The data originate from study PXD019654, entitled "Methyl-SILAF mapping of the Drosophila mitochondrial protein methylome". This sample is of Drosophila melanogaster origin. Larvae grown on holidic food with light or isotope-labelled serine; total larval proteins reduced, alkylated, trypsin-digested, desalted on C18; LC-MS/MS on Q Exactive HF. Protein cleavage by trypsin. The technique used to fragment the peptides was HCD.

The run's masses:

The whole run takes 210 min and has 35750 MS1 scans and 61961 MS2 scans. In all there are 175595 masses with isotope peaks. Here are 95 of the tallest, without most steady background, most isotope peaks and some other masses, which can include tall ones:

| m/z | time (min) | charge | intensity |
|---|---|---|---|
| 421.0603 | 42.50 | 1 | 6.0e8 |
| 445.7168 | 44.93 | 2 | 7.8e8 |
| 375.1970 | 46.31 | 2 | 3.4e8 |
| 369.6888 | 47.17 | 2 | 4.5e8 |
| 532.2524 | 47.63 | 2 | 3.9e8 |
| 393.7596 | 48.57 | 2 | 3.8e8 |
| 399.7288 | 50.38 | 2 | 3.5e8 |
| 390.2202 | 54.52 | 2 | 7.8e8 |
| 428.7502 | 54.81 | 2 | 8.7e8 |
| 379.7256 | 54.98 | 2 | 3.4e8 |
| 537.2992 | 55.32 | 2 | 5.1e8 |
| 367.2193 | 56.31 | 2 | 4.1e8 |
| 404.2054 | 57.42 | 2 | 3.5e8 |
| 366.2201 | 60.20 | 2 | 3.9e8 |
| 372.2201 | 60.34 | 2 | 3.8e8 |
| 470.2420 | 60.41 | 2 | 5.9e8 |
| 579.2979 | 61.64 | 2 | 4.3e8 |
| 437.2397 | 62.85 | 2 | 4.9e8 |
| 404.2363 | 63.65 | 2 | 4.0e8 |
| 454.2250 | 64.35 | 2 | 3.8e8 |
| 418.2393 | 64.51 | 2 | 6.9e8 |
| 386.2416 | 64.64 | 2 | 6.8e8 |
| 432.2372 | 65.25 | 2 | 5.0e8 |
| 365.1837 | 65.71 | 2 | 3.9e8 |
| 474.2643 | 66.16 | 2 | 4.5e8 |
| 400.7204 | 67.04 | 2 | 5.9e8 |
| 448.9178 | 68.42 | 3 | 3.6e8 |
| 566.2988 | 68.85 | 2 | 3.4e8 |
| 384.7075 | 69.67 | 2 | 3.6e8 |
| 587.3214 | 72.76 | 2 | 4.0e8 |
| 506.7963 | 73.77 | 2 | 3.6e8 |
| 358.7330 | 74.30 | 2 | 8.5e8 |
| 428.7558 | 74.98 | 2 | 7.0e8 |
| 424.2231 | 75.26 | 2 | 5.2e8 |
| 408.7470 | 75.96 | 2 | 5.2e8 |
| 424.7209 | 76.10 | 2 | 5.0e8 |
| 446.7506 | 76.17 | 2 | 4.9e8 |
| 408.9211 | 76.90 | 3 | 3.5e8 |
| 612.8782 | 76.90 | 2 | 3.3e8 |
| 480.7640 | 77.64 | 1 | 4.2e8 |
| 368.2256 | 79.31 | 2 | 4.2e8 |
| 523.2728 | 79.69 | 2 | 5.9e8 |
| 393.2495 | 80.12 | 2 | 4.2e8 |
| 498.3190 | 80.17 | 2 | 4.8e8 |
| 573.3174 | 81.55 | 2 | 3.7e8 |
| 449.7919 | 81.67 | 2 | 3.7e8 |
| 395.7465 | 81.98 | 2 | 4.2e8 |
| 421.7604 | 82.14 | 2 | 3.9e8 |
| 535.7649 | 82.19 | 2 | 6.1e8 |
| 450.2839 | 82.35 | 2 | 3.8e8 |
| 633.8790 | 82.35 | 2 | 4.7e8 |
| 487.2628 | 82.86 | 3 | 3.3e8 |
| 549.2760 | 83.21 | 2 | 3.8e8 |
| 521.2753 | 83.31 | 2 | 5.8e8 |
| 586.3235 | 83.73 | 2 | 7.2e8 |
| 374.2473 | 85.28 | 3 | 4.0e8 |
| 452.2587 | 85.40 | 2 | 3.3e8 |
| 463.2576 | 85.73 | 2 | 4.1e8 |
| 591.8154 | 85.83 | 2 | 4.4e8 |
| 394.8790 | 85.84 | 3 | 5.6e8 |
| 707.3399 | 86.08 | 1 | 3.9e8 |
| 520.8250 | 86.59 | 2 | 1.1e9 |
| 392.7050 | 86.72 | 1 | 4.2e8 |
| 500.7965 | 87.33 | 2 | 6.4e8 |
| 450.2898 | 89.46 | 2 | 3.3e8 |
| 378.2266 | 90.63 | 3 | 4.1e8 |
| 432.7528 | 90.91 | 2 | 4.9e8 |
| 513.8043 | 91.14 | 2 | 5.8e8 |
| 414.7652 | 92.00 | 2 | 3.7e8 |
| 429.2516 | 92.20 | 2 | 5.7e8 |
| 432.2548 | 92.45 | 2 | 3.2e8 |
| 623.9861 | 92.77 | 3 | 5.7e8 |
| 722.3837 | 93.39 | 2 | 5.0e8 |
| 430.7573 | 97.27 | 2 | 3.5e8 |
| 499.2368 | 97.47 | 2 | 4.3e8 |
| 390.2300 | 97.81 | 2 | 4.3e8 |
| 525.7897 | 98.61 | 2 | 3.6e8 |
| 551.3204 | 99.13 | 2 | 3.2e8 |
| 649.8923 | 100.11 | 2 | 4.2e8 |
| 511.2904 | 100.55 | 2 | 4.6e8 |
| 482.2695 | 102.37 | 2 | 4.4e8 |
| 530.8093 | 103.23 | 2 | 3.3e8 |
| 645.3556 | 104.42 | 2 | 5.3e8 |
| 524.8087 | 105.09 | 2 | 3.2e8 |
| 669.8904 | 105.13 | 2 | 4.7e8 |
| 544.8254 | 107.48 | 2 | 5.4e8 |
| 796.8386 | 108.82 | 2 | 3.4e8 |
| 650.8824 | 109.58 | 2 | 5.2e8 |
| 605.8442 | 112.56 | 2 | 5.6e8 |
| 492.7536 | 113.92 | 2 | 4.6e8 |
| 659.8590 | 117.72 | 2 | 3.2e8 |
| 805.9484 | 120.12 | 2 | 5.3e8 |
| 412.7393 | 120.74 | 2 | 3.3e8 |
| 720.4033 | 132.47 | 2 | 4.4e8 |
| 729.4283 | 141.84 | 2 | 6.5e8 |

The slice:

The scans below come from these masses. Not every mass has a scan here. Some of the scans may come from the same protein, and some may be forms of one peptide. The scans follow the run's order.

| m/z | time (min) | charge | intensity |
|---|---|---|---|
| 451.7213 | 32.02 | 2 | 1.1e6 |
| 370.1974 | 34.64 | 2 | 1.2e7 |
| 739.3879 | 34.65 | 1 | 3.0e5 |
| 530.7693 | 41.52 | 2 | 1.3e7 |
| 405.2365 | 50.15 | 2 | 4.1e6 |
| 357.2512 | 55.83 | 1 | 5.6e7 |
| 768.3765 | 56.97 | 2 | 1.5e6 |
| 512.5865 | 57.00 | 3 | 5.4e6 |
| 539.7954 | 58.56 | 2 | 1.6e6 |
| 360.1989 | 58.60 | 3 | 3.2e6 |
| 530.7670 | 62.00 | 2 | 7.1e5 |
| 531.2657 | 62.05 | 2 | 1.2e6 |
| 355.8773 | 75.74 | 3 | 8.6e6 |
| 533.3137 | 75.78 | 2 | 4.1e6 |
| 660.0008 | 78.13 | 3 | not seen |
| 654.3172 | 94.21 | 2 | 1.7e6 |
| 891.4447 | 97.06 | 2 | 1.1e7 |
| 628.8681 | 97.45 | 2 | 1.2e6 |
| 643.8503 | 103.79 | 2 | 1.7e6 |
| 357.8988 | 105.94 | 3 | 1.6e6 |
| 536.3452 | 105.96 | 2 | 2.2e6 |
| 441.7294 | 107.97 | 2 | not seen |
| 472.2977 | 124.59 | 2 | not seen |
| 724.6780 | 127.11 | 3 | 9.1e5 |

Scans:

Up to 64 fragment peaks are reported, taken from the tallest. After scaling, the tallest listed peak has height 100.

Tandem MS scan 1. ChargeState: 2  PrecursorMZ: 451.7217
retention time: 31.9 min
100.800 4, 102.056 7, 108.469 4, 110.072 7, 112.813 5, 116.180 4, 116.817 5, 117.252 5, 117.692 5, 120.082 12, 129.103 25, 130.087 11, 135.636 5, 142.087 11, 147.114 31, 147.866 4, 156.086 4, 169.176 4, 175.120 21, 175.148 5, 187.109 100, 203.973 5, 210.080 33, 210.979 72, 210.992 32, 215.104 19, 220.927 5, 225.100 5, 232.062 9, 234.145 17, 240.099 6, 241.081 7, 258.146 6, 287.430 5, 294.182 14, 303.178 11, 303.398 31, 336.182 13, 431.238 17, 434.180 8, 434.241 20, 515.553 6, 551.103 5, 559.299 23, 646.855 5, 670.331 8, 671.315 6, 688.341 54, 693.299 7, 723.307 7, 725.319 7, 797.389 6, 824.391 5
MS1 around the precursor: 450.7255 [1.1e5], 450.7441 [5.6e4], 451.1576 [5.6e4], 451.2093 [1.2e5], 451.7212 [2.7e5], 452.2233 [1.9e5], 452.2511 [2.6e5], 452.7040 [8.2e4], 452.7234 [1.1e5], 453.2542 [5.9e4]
Peak annotations: imm(E) (102.06), y1 (175.12), a2 (187.11), b2 (215.10), y2 (303.18), y3 (431.24), y4 (559.30), y5-18 (670.33), y5-17 (671.32), y5 (688.34)
Candidate sequences:
1. DVEQQQR: 0.99

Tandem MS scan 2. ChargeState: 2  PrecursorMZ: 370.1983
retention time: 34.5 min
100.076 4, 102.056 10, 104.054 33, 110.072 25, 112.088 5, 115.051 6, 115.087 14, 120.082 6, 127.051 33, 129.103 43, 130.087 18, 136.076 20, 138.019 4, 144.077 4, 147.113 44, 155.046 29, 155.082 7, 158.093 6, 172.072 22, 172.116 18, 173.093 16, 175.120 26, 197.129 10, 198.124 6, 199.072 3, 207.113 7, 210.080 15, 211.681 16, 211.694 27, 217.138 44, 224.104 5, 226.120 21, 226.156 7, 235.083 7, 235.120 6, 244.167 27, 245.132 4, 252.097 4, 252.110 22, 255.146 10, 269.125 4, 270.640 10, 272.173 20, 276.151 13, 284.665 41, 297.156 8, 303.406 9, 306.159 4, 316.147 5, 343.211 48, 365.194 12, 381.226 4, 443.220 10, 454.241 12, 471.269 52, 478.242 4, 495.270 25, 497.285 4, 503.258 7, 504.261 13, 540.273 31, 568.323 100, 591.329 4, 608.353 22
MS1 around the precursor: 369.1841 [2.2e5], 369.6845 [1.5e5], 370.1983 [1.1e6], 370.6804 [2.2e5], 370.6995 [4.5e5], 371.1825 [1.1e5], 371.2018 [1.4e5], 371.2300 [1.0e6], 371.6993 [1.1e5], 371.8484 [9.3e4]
Peak annotations: imm(R-17) (112.09), a2 (144.08), b2-17 (155.05), y1-17 (158.09), b2 (172.07), y1 (175.12), b3-17 (252.10), y2-17 (255.15), b3 (269.13), y2 (272.17), y5-17^2 (276.15), y5^2 (284.67), internal PQA (297.16), y3 (343.21), y4-17 (454.24), y4 (471.27), y5 (568.32)
Candidate sequences:
1. GNPQAPR: 0.99

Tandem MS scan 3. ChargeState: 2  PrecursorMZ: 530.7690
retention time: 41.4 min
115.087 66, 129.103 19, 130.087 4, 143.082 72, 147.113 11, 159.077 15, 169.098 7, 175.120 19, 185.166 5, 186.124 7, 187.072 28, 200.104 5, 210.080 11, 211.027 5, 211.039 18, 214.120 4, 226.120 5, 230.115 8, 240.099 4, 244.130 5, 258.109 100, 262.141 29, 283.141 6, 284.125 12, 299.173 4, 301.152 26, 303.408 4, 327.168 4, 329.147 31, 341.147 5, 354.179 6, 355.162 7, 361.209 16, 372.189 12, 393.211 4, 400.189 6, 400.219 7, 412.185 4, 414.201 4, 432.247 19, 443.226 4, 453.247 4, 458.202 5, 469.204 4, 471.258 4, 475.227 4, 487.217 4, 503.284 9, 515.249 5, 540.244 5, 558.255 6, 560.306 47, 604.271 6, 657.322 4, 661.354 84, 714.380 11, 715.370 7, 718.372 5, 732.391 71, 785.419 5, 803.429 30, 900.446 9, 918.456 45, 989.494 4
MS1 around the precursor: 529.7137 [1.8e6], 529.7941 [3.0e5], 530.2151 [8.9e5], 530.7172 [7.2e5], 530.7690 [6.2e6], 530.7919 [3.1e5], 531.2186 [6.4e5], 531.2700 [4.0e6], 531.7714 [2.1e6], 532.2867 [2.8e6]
Peak annotations: a2 (115.09), y1-18 (129.10), y1-17 (130.09), b2 (143.08), y1 (147.11), internal TG (159.08), internal AD (187.07), internal GAA (200.10), a3 (230.12), b3-18 (240.10), y2-18 (244.13), b3 (258.11), y2 (262.14), internal GAAV (299.17), a4 (301.15), b4 (329.15), y3 (361.21), a5 (372.19), y9-18^2 (393.21), b5 (400.19), y4 (432.25), y5 (503.28), b7-18 (540.24), b7 (558.26), y6 (560.31), y7 (661.35), y8-18 (714.38), y8-17 (715.37), y8 (732.39), y9-18 (785.42), y9 (803.43), y10-18 (900.45), y10 (918.46), y11 (989.49)
Candidate sequences:
1. AADAATGAAVDK: 0.99

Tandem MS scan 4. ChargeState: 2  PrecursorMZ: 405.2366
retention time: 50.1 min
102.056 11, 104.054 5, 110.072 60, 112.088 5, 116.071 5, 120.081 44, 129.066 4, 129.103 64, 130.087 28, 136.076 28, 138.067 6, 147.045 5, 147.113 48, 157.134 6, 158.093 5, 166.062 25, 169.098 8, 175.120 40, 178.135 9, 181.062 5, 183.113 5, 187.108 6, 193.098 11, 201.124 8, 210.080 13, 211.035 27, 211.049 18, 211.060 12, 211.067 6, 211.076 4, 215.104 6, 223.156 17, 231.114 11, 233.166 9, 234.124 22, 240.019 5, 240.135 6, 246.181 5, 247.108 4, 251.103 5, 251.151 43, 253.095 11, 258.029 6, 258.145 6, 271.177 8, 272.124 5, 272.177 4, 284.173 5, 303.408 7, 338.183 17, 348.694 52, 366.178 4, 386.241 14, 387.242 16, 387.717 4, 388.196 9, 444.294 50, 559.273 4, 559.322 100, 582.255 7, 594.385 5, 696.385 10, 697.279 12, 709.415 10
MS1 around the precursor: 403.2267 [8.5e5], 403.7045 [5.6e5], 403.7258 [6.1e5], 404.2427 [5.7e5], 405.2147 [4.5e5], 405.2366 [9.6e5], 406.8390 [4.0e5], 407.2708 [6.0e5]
Peak annotations: imm(H) (110.07), imm(R-17) (112.09), y1-17 (158.09), y1 (175.12), a2 (223.16), b2 (251.15), y2-17 (271.18), internal DGV (272.12), a3 (338.18), y6^2 (348.69), b3 (366.18), y4 (444.29), y5 (559.32), y6 (696.39)
Candidate sequences:
1. LHDGVLR: 0.95

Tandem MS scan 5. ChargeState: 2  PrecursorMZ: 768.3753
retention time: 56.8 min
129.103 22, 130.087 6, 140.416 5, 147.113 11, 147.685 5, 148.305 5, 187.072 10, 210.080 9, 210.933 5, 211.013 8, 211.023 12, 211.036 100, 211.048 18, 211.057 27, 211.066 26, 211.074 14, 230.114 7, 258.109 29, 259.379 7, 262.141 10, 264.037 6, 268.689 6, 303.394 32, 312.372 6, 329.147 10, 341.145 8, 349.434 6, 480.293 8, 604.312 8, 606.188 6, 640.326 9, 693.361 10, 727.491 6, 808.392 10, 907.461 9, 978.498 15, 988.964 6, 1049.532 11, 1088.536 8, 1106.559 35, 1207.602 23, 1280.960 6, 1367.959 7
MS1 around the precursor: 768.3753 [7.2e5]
Peak annotations: y1-18 (129.10), y1-17 (130.09), y1 (147.11), b2 (187.07), a3 (230.11), b3 (258.11), y2 (262.14), b4 (329.15), y12^2 (604.31), y6 (693.36), y7 (808.39), y8 (907.46), y9 (978.50), y10 (1049.53), y11-18 (1088.54), y11 (1106.56), y12 (1207.60)
Candidate sequences:
1. ADAATGAAVDKATMDK: 0.99

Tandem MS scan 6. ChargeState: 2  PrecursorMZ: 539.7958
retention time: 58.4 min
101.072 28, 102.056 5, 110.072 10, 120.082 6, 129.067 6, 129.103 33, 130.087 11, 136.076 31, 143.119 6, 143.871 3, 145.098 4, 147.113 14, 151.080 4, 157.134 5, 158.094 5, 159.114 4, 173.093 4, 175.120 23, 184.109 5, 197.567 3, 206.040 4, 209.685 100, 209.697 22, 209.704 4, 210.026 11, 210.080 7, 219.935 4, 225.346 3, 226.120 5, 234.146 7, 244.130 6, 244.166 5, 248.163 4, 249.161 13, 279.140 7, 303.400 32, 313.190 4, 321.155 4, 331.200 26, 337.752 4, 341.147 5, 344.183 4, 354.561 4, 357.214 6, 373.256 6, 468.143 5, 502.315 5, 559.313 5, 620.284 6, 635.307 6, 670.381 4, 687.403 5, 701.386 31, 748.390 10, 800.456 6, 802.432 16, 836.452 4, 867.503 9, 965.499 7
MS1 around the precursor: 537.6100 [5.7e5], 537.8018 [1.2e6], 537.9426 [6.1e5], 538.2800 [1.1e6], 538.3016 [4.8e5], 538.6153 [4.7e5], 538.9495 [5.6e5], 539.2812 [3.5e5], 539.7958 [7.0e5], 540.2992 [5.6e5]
Peak annotations: y1-18 (129.10), y1-17 (130.09), imm(Y) (136.08), y1 (147.11), y2 (234.15), a2 (249.16), y3-18 (313.19), y3 (331.20), internal DKI (357.21), y5 (559.31), y6-17 (670.38), y6 (687.40), b6 (748.39), y7 (802.43), y8 (965.50)
Candidate sequences:
1. LYDKIDPSK: 0.99

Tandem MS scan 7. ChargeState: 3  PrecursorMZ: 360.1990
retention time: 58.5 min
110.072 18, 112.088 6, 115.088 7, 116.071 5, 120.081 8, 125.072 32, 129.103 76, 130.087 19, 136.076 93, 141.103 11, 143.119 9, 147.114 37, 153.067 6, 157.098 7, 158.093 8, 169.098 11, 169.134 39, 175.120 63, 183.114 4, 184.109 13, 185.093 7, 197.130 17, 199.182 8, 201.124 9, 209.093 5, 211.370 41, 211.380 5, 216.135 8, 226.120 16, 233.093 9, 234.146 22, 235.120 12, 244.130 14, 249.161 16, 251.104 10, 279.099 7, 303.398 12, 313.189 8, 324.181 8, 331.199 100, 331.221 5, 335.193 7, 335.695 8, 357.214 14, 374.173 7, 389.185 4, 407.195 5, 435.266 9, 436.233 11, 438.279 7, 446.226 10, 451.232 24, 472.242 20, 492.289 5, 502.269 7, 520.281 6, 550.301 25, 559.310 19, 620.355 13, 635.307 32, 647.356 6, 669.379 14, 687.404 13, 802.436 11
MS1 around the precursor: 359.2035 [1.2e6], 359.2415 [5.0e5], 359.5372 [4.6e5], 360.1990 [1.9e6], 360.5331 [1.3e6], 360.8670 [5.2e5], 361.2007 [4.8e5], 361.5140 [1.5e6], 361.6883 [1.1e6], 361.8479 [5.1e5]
The same neutral mass as scan 6, in a different charge state and at about the same time. Recurring here: scan 6's y1, y2, y3, y5, y6 and y7.
Peak annotations: y1-18 (129.10), y1-17 (130.09), imm(Y) (136.08), y1 (147.11), y3-18^2 (157.10), y2-18 (216.14), y2 (234.15), a2 (249.16), y3-18 (313.19), y3 (331.20), y6-17^2 (335.70), internal DKI (357.21), b3-18 (374.17), internal YDK (407.20), y4 (446.23), internal DKID (472.24), b4-18 (502.27), b4 (520.28), y5 (559.31), y6 (687.40), y7 (802.44)
Candidate sequences:
1. LYDKIDPSK: 0.99

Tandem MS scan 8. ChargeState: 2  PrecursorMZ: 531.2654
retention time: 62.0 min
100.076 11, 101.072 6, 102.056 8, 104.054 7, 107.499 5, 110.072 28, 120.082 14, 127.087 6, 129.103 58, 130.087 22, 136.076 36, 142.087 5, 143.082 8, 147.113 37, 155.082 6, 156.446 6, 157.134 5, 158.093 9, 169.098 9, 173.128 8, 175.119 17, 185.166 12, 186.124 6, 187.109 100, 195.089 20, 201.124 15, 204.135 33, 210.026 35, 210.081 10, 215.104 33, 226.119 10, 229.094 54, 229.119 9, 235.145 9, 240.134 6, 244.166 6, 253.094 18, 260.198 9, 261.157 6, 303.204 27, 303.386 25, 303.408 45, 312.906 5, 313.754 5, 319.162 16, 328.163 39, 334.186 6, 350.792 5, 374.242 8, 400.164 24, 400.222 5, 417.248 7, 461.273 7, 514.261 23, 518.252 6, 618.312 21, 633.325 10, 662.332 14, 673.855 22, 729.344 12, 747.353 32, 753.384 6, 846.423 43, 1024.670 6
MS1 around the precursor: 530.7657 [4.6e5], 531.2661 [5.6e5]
Peak annotations: imm(E) (102.06), y1-18 (129.10), y1-17 (130.09), y1 (147.11), a2 (187.11), b2 (215.10), y2 (260.20), y3 (374.24), y5 (618.31), y6-18 (729.34), y6 (747.35), y7 (846.42)
Candidate sequences:
1. DVVEDENLK selected as M+1: 0.99

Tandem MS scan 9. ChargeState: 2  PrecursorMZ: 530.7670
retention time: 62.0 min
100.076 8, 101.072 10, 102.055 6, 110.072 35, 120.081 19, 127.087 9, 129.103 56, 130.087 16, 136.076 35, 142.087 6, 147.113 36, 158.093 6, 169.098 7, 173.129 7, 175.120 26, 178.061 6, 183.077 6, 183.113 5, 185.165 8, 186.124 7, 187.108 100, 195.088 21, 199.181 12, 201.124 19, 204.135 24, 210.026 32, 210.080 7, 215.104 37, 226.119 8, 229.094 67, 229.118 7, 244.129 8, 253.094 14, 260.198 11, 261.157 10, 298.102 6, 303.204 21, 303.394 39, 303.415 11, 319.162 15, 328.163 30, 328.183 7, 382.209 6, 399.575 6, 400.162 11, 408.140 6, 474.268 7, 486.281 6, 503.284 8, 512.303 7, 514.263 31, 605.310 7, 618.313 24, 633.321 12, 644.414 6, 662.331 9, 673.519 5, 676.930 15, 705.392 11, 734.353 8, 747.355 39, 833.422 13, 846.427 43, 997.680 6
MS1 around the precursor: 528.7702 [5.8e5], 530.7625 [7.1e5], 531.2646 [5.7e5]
Peak annotations: imm(E) (102.06), y1-18 (129.10), y1-17 (130.09), y1 (147.11), a2 (187.11), b2 (215.10), y2 (260.20), y4 (503.28), y5 (618.31), y6 (747.36), y7 (846.43)
Candidate sequences:
1. DVVEDENLK: 0.90

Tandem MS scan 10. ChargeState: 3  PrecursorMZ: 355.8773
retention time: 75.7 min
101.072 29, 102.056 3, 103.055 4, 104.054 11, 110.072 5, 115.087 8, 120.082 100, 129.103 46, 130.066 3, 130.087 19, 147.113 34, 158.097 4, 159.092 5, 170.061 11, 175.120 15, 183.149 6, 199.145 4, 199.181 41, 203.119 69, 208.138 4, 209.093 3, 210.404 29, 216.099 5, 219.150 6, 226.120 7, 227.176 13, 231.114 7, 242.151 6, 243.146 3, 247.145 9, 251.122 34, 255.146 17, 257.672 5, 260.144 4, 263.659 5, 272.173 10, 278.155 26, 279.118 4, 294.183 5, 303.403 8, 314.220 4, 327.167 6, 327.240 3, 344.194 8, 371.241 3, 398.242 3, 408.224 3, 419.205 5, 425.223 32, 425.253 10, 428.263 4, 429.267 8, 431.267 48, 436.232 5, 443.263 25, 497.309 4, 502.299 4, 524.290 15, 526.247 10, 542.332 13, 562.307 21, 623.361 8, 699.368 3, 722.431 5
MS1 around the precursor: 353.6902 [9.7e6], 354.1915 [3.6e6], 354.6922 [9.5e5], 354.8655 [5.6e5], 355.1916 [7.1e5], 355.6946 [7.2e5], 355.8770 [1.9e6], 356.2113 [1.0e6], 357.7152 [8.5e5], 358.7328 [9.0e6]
Peak annotations: imm(M) (104.05), imm(F) (120.08), y1-18 (129.10), y1-17 (130.09), y1 (147.11), b2 (216.10), y2-18 (260.14), y2 (278.16), b3-17 (327.17), internal KVV (327.24), b3 (344.19), y3 (425.22), b4-18 (425.25), b4 (443.26), y4 (524.29), b5 (542.33), y5 (623.36), y6 (722.43)
Candidate sequences:
1. TNKVVVFMK: 0.99

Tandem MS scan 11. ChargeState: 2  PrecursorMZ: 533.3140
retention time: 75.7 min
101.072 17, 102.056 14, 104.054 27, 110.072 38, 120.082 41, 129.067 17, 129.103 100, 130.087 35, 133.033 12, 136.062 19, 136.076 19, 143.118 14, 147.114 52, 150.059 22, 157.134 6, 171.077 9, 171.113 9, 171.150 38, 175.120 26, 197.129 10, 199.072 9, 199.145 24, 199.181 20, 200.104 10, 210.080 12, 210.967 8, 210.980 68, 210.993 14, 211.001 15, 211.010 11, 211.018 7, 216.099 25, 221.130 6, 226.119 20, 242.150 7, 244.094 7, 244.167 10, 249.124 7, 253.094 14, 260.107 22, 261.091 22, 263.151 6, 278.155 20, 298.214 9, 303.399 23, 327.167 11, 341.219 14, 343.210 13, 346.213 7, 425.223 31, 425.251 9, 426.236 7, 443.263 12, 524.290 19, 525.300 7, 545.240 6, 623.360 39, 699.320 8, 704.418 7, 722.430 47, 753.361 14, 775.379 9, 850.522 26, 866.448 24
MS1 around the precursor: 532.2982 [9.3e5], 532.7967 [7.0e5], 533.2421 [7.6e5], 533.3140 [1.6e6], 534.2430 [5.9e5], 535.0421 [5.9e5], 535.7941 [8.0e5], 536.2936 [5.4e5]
Same neutral mass as scan 10, at another charge and at about the same time. The peaks in common include that scan's b2, b4, y1, y2, y3, y4, y5 and y6.
Peak annotations: imm(M) (104.05), imm(F) (120.08), y1-18 (129.10), y1-17 (130.09), y1 (147.11), b2-17 (199.07), b2 (216.10), y2 (278.16), internal VVV (298.21), b3-17 (327.17), internal VVF (346.21), y3 (425.22), b4-18 (425.25), b4-17 (426.24), b4 (443.26), y4 (524.29), b5-17 (525.30), y5 (623.36), y6 (722.43), y7 (850.52)
Candidate sequences:
1. TNKVVVFMK: 0.99

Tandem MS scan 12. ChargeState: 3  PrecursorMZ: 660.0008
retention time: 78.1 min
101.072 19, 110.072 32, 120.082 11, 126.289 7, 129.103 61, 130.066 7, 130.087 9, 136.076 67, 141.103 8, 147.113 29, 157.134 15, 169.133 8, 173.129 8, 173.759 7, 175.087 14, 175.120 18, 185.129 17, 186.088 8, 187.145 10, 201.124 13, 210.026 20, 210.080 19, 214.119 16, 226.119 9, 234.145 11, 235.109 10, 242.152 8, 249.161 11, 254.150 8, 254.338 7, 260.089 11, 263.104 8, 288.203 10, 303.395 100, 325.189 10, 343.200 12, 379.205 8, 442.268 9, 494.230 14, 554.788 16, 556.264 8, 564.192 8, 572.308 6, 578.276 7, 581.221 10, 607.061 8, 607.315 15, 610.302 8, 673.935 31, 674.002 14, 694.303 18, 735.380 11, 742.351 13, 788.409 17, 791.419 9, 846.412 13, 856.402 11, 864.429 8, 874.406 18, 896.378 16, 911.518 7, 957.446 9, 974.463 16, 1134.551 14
Peak annotations: imm(Q) (101.07), imm(H) (110.07), y1-18 (129.10), y1-17 (130.09), imm(Y) (136.08), y1 (147.11), internal TLQ-18 (325.19), internal TLQ (343.20), y3 (379.21), y4 (494.23), y5 (607.32), b5 (610.30), y6 (735.38), y7-17 (846.41), b7-18 (856.40), b7 (874.41), y8-17 (974.46)
Candidate sequences:
1. KHENTYTLQQQIDMTK: 0.90

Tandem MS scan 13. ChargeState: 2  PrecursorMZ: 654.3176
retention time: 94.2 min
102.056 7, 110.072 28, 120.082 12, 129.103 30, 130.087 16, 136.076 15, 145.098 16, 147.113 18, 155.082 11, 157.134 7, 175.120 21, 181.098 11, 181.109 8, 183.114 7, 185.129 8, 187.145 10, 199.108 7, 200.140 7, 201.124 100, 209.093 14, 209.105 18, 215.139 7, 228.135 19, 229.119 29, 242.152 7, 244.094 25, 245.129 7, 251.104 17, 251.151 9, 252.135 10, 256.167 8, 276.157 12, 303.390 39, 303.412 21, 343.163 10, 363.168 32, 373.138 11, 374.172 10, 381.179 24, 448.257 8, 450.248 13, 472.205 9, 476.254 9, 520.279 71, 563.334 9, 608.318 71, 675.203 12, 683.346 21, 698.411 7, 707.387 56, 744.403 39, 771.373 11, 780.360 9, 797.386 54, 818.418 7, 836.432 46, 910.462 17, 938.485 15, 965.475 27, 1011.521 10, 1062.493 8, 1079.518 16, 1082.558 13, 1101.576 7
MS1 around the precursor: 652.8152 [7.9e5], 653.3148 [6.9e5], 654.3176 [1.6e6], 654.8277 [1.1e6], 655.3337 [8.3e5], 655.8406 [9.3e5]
Peak annotations: imm(E) (102.06), imm(F) (120.08), y1 (175.12), a2 (201.12), b2 (229.12), b3 (343.16), internal NEE (373.14), y3 (450.25), b4 (472.21), y5 (608.32), y6 (707.39), y7-18 (818.42), y7 (836.43), y8 (965.48), y9-17 (1062.49), y9 (1079.52)
Candidate sequences:
1. DLNEEVSAFQR: 0.99

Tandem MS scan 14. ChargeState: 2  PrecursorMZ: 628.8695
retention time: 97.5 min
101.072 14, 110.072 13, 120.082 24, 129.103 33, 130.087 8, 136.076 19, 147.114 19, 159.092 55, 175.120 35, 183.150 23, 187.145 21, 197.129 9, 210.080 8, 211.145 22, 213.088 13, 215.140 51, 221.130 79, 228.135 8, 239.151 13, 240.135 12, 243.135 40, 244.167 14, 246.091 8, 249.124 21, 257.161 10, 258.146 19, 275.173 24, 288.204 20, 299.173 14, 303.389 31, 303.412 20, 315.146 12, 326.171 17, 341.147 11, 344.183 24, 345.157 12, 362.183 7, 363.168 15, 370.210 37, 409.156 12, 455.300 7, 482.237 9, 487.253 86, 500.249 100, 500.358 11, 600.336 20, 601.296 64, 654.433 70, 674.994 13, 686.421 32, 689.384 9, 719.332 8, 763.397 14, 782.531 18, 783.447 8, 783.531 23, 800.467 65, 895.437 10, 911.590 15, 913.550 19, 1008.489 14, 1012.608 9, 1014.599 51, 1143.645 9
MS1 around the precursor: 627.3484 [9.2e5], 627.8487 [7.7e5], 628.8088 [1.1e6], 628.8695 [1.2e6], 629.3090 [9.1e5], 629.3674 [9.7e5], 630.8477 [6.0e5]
Peak annotations: y1 (175.12), a2 (215.14), b2 (243.14), y2 (288.20), b3-18 (326.17), b3 (344.18), y4 (500.36), y6 (686.42), y7-17 (783.45), y7 (800.47), y8 (913.55), y9 (1014.60), y10 (1143.65)
Candidate sequences:
1. IETLNGEVIIR: 0.99
Likely also present: TFNMYIPDQK/2 at m/z 628.81, with y1 (147.11), b2 (249.12), y2 (275.17), b3 (363.17), y4 (487.25), y5 (600.34), y6 (763.40), y8 (1008.49)

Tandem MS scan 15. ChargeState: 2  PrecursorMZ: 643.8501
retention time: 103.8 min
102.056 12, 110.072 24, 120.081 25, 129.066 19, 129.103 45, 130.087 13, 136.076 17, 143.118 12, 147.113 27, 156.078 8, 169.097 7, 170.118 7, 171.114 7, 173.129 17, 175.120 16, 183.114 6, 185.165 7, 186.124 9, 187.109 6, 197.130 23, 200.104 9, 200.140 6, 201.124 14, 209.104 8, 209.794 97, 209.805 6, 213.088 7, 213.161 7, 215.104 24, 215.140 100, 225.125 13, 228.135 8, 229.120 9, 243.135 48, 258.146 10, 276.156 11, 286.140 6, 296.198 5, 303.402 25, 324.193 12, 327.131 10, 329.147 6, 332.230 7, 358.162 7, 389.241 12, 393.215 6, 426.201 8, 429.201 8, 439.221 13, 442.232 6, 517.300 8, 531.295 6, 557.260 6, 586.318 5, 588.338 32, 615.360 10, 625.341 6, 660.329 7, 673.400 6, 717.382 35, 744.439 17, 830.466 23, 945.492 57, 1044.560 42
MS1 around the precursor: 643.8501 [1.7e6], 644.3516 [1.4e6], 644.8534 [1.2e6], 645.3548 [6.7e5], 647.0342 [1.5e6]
Peak annotations: a1 (102.06), y1-18 (129.10), y1-17 (130.09), y1 (147.11), internal IV-28 (185.17), internal VD-28 (187.11), internal AQ (200.10), internal DL-28 (201.12), internal IV (213.16), internal VD (215.10), a2 (215.14), b2-18 (225.13), internal DL (229.12), b2 (243.14), y2-18 (258.15), y2 (276.16), b3-18 (324.19), internal EAQ (329.15), internal DLE (358.16), y3 (389.24), internal DLEA (429.20), b4-18 (439.22), internal LEAQ (442.23), y4 (517.30), y5 (588.34), y6 (717.38), y7 (830.47), y8 (945.49), y9 (1044.56)
Candidate sequences:
1. EIVDLEAQLEK: 0.99

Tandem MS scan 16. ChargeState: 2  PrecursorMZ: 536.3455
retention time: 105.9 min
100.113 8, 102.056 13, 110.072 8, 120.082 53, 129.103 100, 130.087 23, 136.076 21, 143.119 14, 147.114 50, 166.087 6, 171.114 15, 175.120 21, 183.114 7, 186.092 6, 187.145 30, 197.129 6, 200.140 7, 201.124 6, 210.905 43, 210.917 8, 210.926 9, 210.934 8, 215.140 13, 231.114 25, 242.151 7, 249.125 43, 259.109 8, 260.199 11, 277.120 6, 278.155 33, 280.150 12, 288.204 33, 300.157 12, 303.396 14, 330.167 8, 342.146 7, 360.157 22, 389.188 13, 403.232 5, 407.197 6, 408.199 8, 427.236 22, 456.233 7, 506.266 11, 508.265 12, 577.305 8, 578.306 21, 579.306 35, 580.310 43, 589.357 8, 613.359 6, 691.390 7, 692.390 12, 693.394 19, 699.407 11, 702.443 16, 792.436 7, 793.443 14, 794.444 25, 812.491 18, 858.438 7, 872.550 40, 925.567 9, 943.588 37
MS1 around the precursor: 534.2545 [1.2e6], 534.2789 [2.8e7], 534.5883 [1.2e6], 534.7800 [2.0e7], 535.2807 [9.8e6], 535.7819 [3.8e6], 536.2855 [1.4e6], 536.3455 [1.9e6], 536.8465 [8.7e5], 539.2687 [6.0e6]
Peak annotations: imm(E) (102.06), y1-18 (129.10), y1-17 (130.09), y1 (147.11), b2-17 (183.11), b2 (200.14), internal AGI (242.15), y2 (260.20), internal ISE (330.17), y5 (589.36), b7 (699.41), y6 (702.44), b8 (812.49), y8 (872.55), y9 (943.59)
Candidate sequences:
1. KAGIISELLK: 0.99

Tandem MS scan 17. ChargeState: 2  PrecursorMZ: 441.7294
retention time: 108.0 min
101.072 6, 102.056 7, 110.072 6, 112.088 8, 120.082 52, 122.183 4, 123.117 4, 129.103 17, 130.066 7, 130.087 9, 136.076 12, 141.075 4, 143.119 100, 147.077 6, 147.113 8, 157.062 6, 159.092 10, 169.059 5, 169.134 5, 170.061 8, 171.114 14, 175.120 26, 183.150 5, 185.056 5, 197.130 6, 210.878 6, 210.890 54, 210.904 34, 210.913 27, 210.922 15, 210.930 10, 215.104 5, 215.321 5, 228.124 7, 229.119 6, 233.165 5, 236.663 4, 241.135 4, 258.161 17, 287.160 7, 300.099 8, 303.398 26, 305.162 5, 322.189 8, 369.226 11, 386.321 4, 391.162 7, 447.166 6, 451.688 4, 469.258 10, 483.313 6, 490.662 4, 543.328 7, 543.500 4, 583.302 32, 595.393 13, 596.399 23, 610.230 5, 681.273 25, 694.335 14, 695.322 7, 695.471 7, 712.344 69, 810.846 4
Peak annotations: imm(E) (102.06), imm(R-17) (112.09), imm(F) (120.08), a2 (143.12), b2 (171.11), y1 (175.12), y2-17 (305.16), y2 (322.19), internal ENF (391.16), y3 (469.26), y4 (583.30), y5-18 (694.34), y5-17 (695.32), y5 (712.34)
Candidate sequences:
1. GIENFFR: 0.99

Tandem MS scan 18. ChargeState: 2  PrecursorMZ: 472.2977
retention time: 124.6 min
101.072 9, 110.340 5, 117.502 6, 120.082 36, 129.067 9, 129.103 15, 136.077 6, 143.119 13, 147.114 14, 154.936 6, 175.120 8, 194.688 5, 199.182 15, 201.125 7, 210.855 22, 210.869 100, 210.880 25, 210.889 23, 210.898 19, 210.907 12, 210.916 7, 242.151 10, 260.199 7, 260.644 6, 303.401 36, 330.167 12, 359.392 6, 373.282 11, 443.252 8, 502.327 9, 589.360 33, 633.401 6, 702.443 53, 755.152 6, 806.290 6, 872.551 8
Against scan 16, the neutral mass is about 128.10 Da lighter. The peaks in common include that scan's y1, y2, y5, y6 and y8.
Peak annotations: a2 (101.07), b2 (129.07), y1-18 (129.10), y1 (147.11), b3 (242.15), y2 (260.20), internal ISE (330.17), y3 (373.28), internal IISE (443.25), y4 (502.33), y5 (589.36), y6 (702.44), y8 (872.55)
Candidate sequences:
1. AGIISELLK: 0.99

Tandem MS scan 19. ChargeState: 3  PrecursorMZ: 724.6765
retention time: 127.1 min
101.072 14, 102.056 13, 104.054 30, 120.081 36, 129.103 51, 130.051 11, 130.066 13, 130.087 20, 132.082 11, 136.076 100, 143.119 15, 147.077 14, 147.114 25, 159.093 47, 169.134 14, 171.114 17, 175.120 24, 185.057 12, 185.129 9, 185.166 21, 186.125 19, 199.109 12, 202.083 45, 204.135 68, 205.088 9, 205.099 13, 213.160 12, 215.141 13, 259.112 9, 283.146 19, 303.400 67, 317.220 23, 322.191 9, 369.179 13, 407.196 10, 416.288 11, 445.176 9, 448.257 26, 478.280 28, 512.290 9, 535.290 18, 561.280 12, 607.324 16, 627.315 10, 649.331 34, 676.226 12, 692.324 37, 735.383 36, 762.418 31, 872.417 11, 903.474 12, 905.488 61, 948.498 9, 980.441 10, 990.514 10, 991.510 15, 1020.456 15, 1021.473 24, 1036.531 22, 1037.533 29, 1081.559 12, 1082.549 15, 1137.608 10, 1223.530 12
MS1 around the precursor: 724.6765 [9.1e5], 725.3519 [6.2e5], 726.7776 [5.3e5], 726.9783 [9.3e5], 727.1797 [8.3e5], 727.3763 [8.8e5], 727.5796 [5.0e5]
Peak annotations: imm(Q) (101.07), imm(E) (102.06), imm(M) (104.05), imm(F) (120.08), y1-18 (129.10), y1-17 (130.09), y1 (147.11), imm(W) (159.09), y2-18 (186.13), y2 (204.14), internal PTMD (445.18), y4 (448.26), y5 (535.29), b4 (561.28), y6 (649.33), b5 (692.32), y7 (762.42), b7-18 (872.42), y8 (948.50), b8 (1021.47), b10 (1223.53)
Candidate sequences:
1. FRQEMPTMDSWINSPFGK selected as M+1: 0.99

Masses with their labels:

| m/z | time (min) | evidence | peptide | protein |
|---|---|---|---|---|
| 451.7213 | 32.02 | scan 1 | DVEQQQR | GEO07775p1 (Q9VPN3) |
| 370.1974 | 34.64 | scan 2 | GNPQAPR | Grx5 |
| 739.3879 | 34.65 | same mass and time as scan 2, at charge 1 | GNPQAPR | Grx5 |
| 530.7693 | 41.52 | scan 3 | AADAATGAAVDK | Grx5 |
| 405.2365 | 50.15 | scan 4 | LHDGVLR | GEO07775p1 (Q9VPN3) |
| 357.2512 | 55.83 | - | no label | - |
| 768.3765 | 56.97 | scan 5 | ADAATGAAVDKATMDK | Grx5 |
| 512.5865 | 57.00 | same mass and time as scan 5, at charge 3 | ADAATGAAVDKATMDK | Grx5 |
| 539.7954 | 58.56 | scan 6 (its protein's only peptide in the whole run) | LYDKIDPSK | ND-ACP (rests on one peptide) |
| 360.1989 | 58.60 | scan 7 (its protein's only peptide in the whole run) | LYDKIDPSK | ND-ACP (rests on one peptide) |
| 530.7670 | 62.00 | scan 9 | DVVEDENLK | Vha100-5 |
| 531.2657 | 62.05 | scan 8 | DVVEDENLK selected as M+1 | Vha100-5 |
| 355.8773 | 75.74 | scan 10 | TNKVVVFMK | Grx5 |
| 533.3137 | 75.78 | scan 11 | TNKVVVFMK | Grx5 |
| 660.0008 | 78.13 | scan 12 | KHENTYTLQQQIDMTK | GEO07775p1 (Q9VPN3) |
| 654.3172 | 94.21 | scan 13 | DLNEEVSAFQR | Vha100-5 |
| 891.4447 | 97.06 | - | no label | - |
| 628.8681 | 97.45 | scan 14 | IETLNGEVIIR | GH15894p (Q9W0X1) |
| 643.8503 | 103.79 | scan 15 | EIVDLEAQLEK | Vha100-5 |
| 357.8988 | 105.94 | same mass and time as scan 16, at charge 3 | KAGIISELLK | Grx5 |
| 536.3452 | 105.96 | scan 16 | KAGIISELLK | Grx5 |
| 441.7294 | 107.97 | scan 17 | GIENFFR | GH15894p (Q9W0X1) |
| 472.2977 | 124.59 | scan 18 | AGIISELLK | Grx5 |
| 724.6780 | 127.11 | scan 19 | FRQEMPTMDSWINSPFGK selected as M+1 | GH15894p (Q9W0X1) |

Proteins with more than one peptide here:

- Scans 1, 4 and 12: 3 peptides of GEO07775p1 (Dmel\CG11562, Q9VPN3). These scans cover residues 34-47 and 49-64 of its 125 residues.
- Scans 2, 3, 5, 10, 11, 16 and 18: 6 peptides of Glutaredoxin-related protein 5, mitochondrial (Grx5, Q8SXQ5). These scans cover residues 30-46, 50-65 and 138-147 of its 159 residues.
- Scans 8, 9, 13 and 15: 3 peptides of V-type proton ATPase subunit a (Vha100-5, Q9VKF6). These scans cover residues 39-49, 95-105 and 488-496 of its 814 residues.
- Scans 14, 17 and 19: 3 peptides of GH15894p (cg2736, Q9W0X1). These scans cover residues 42-59 and 222-239 of its 507 residues.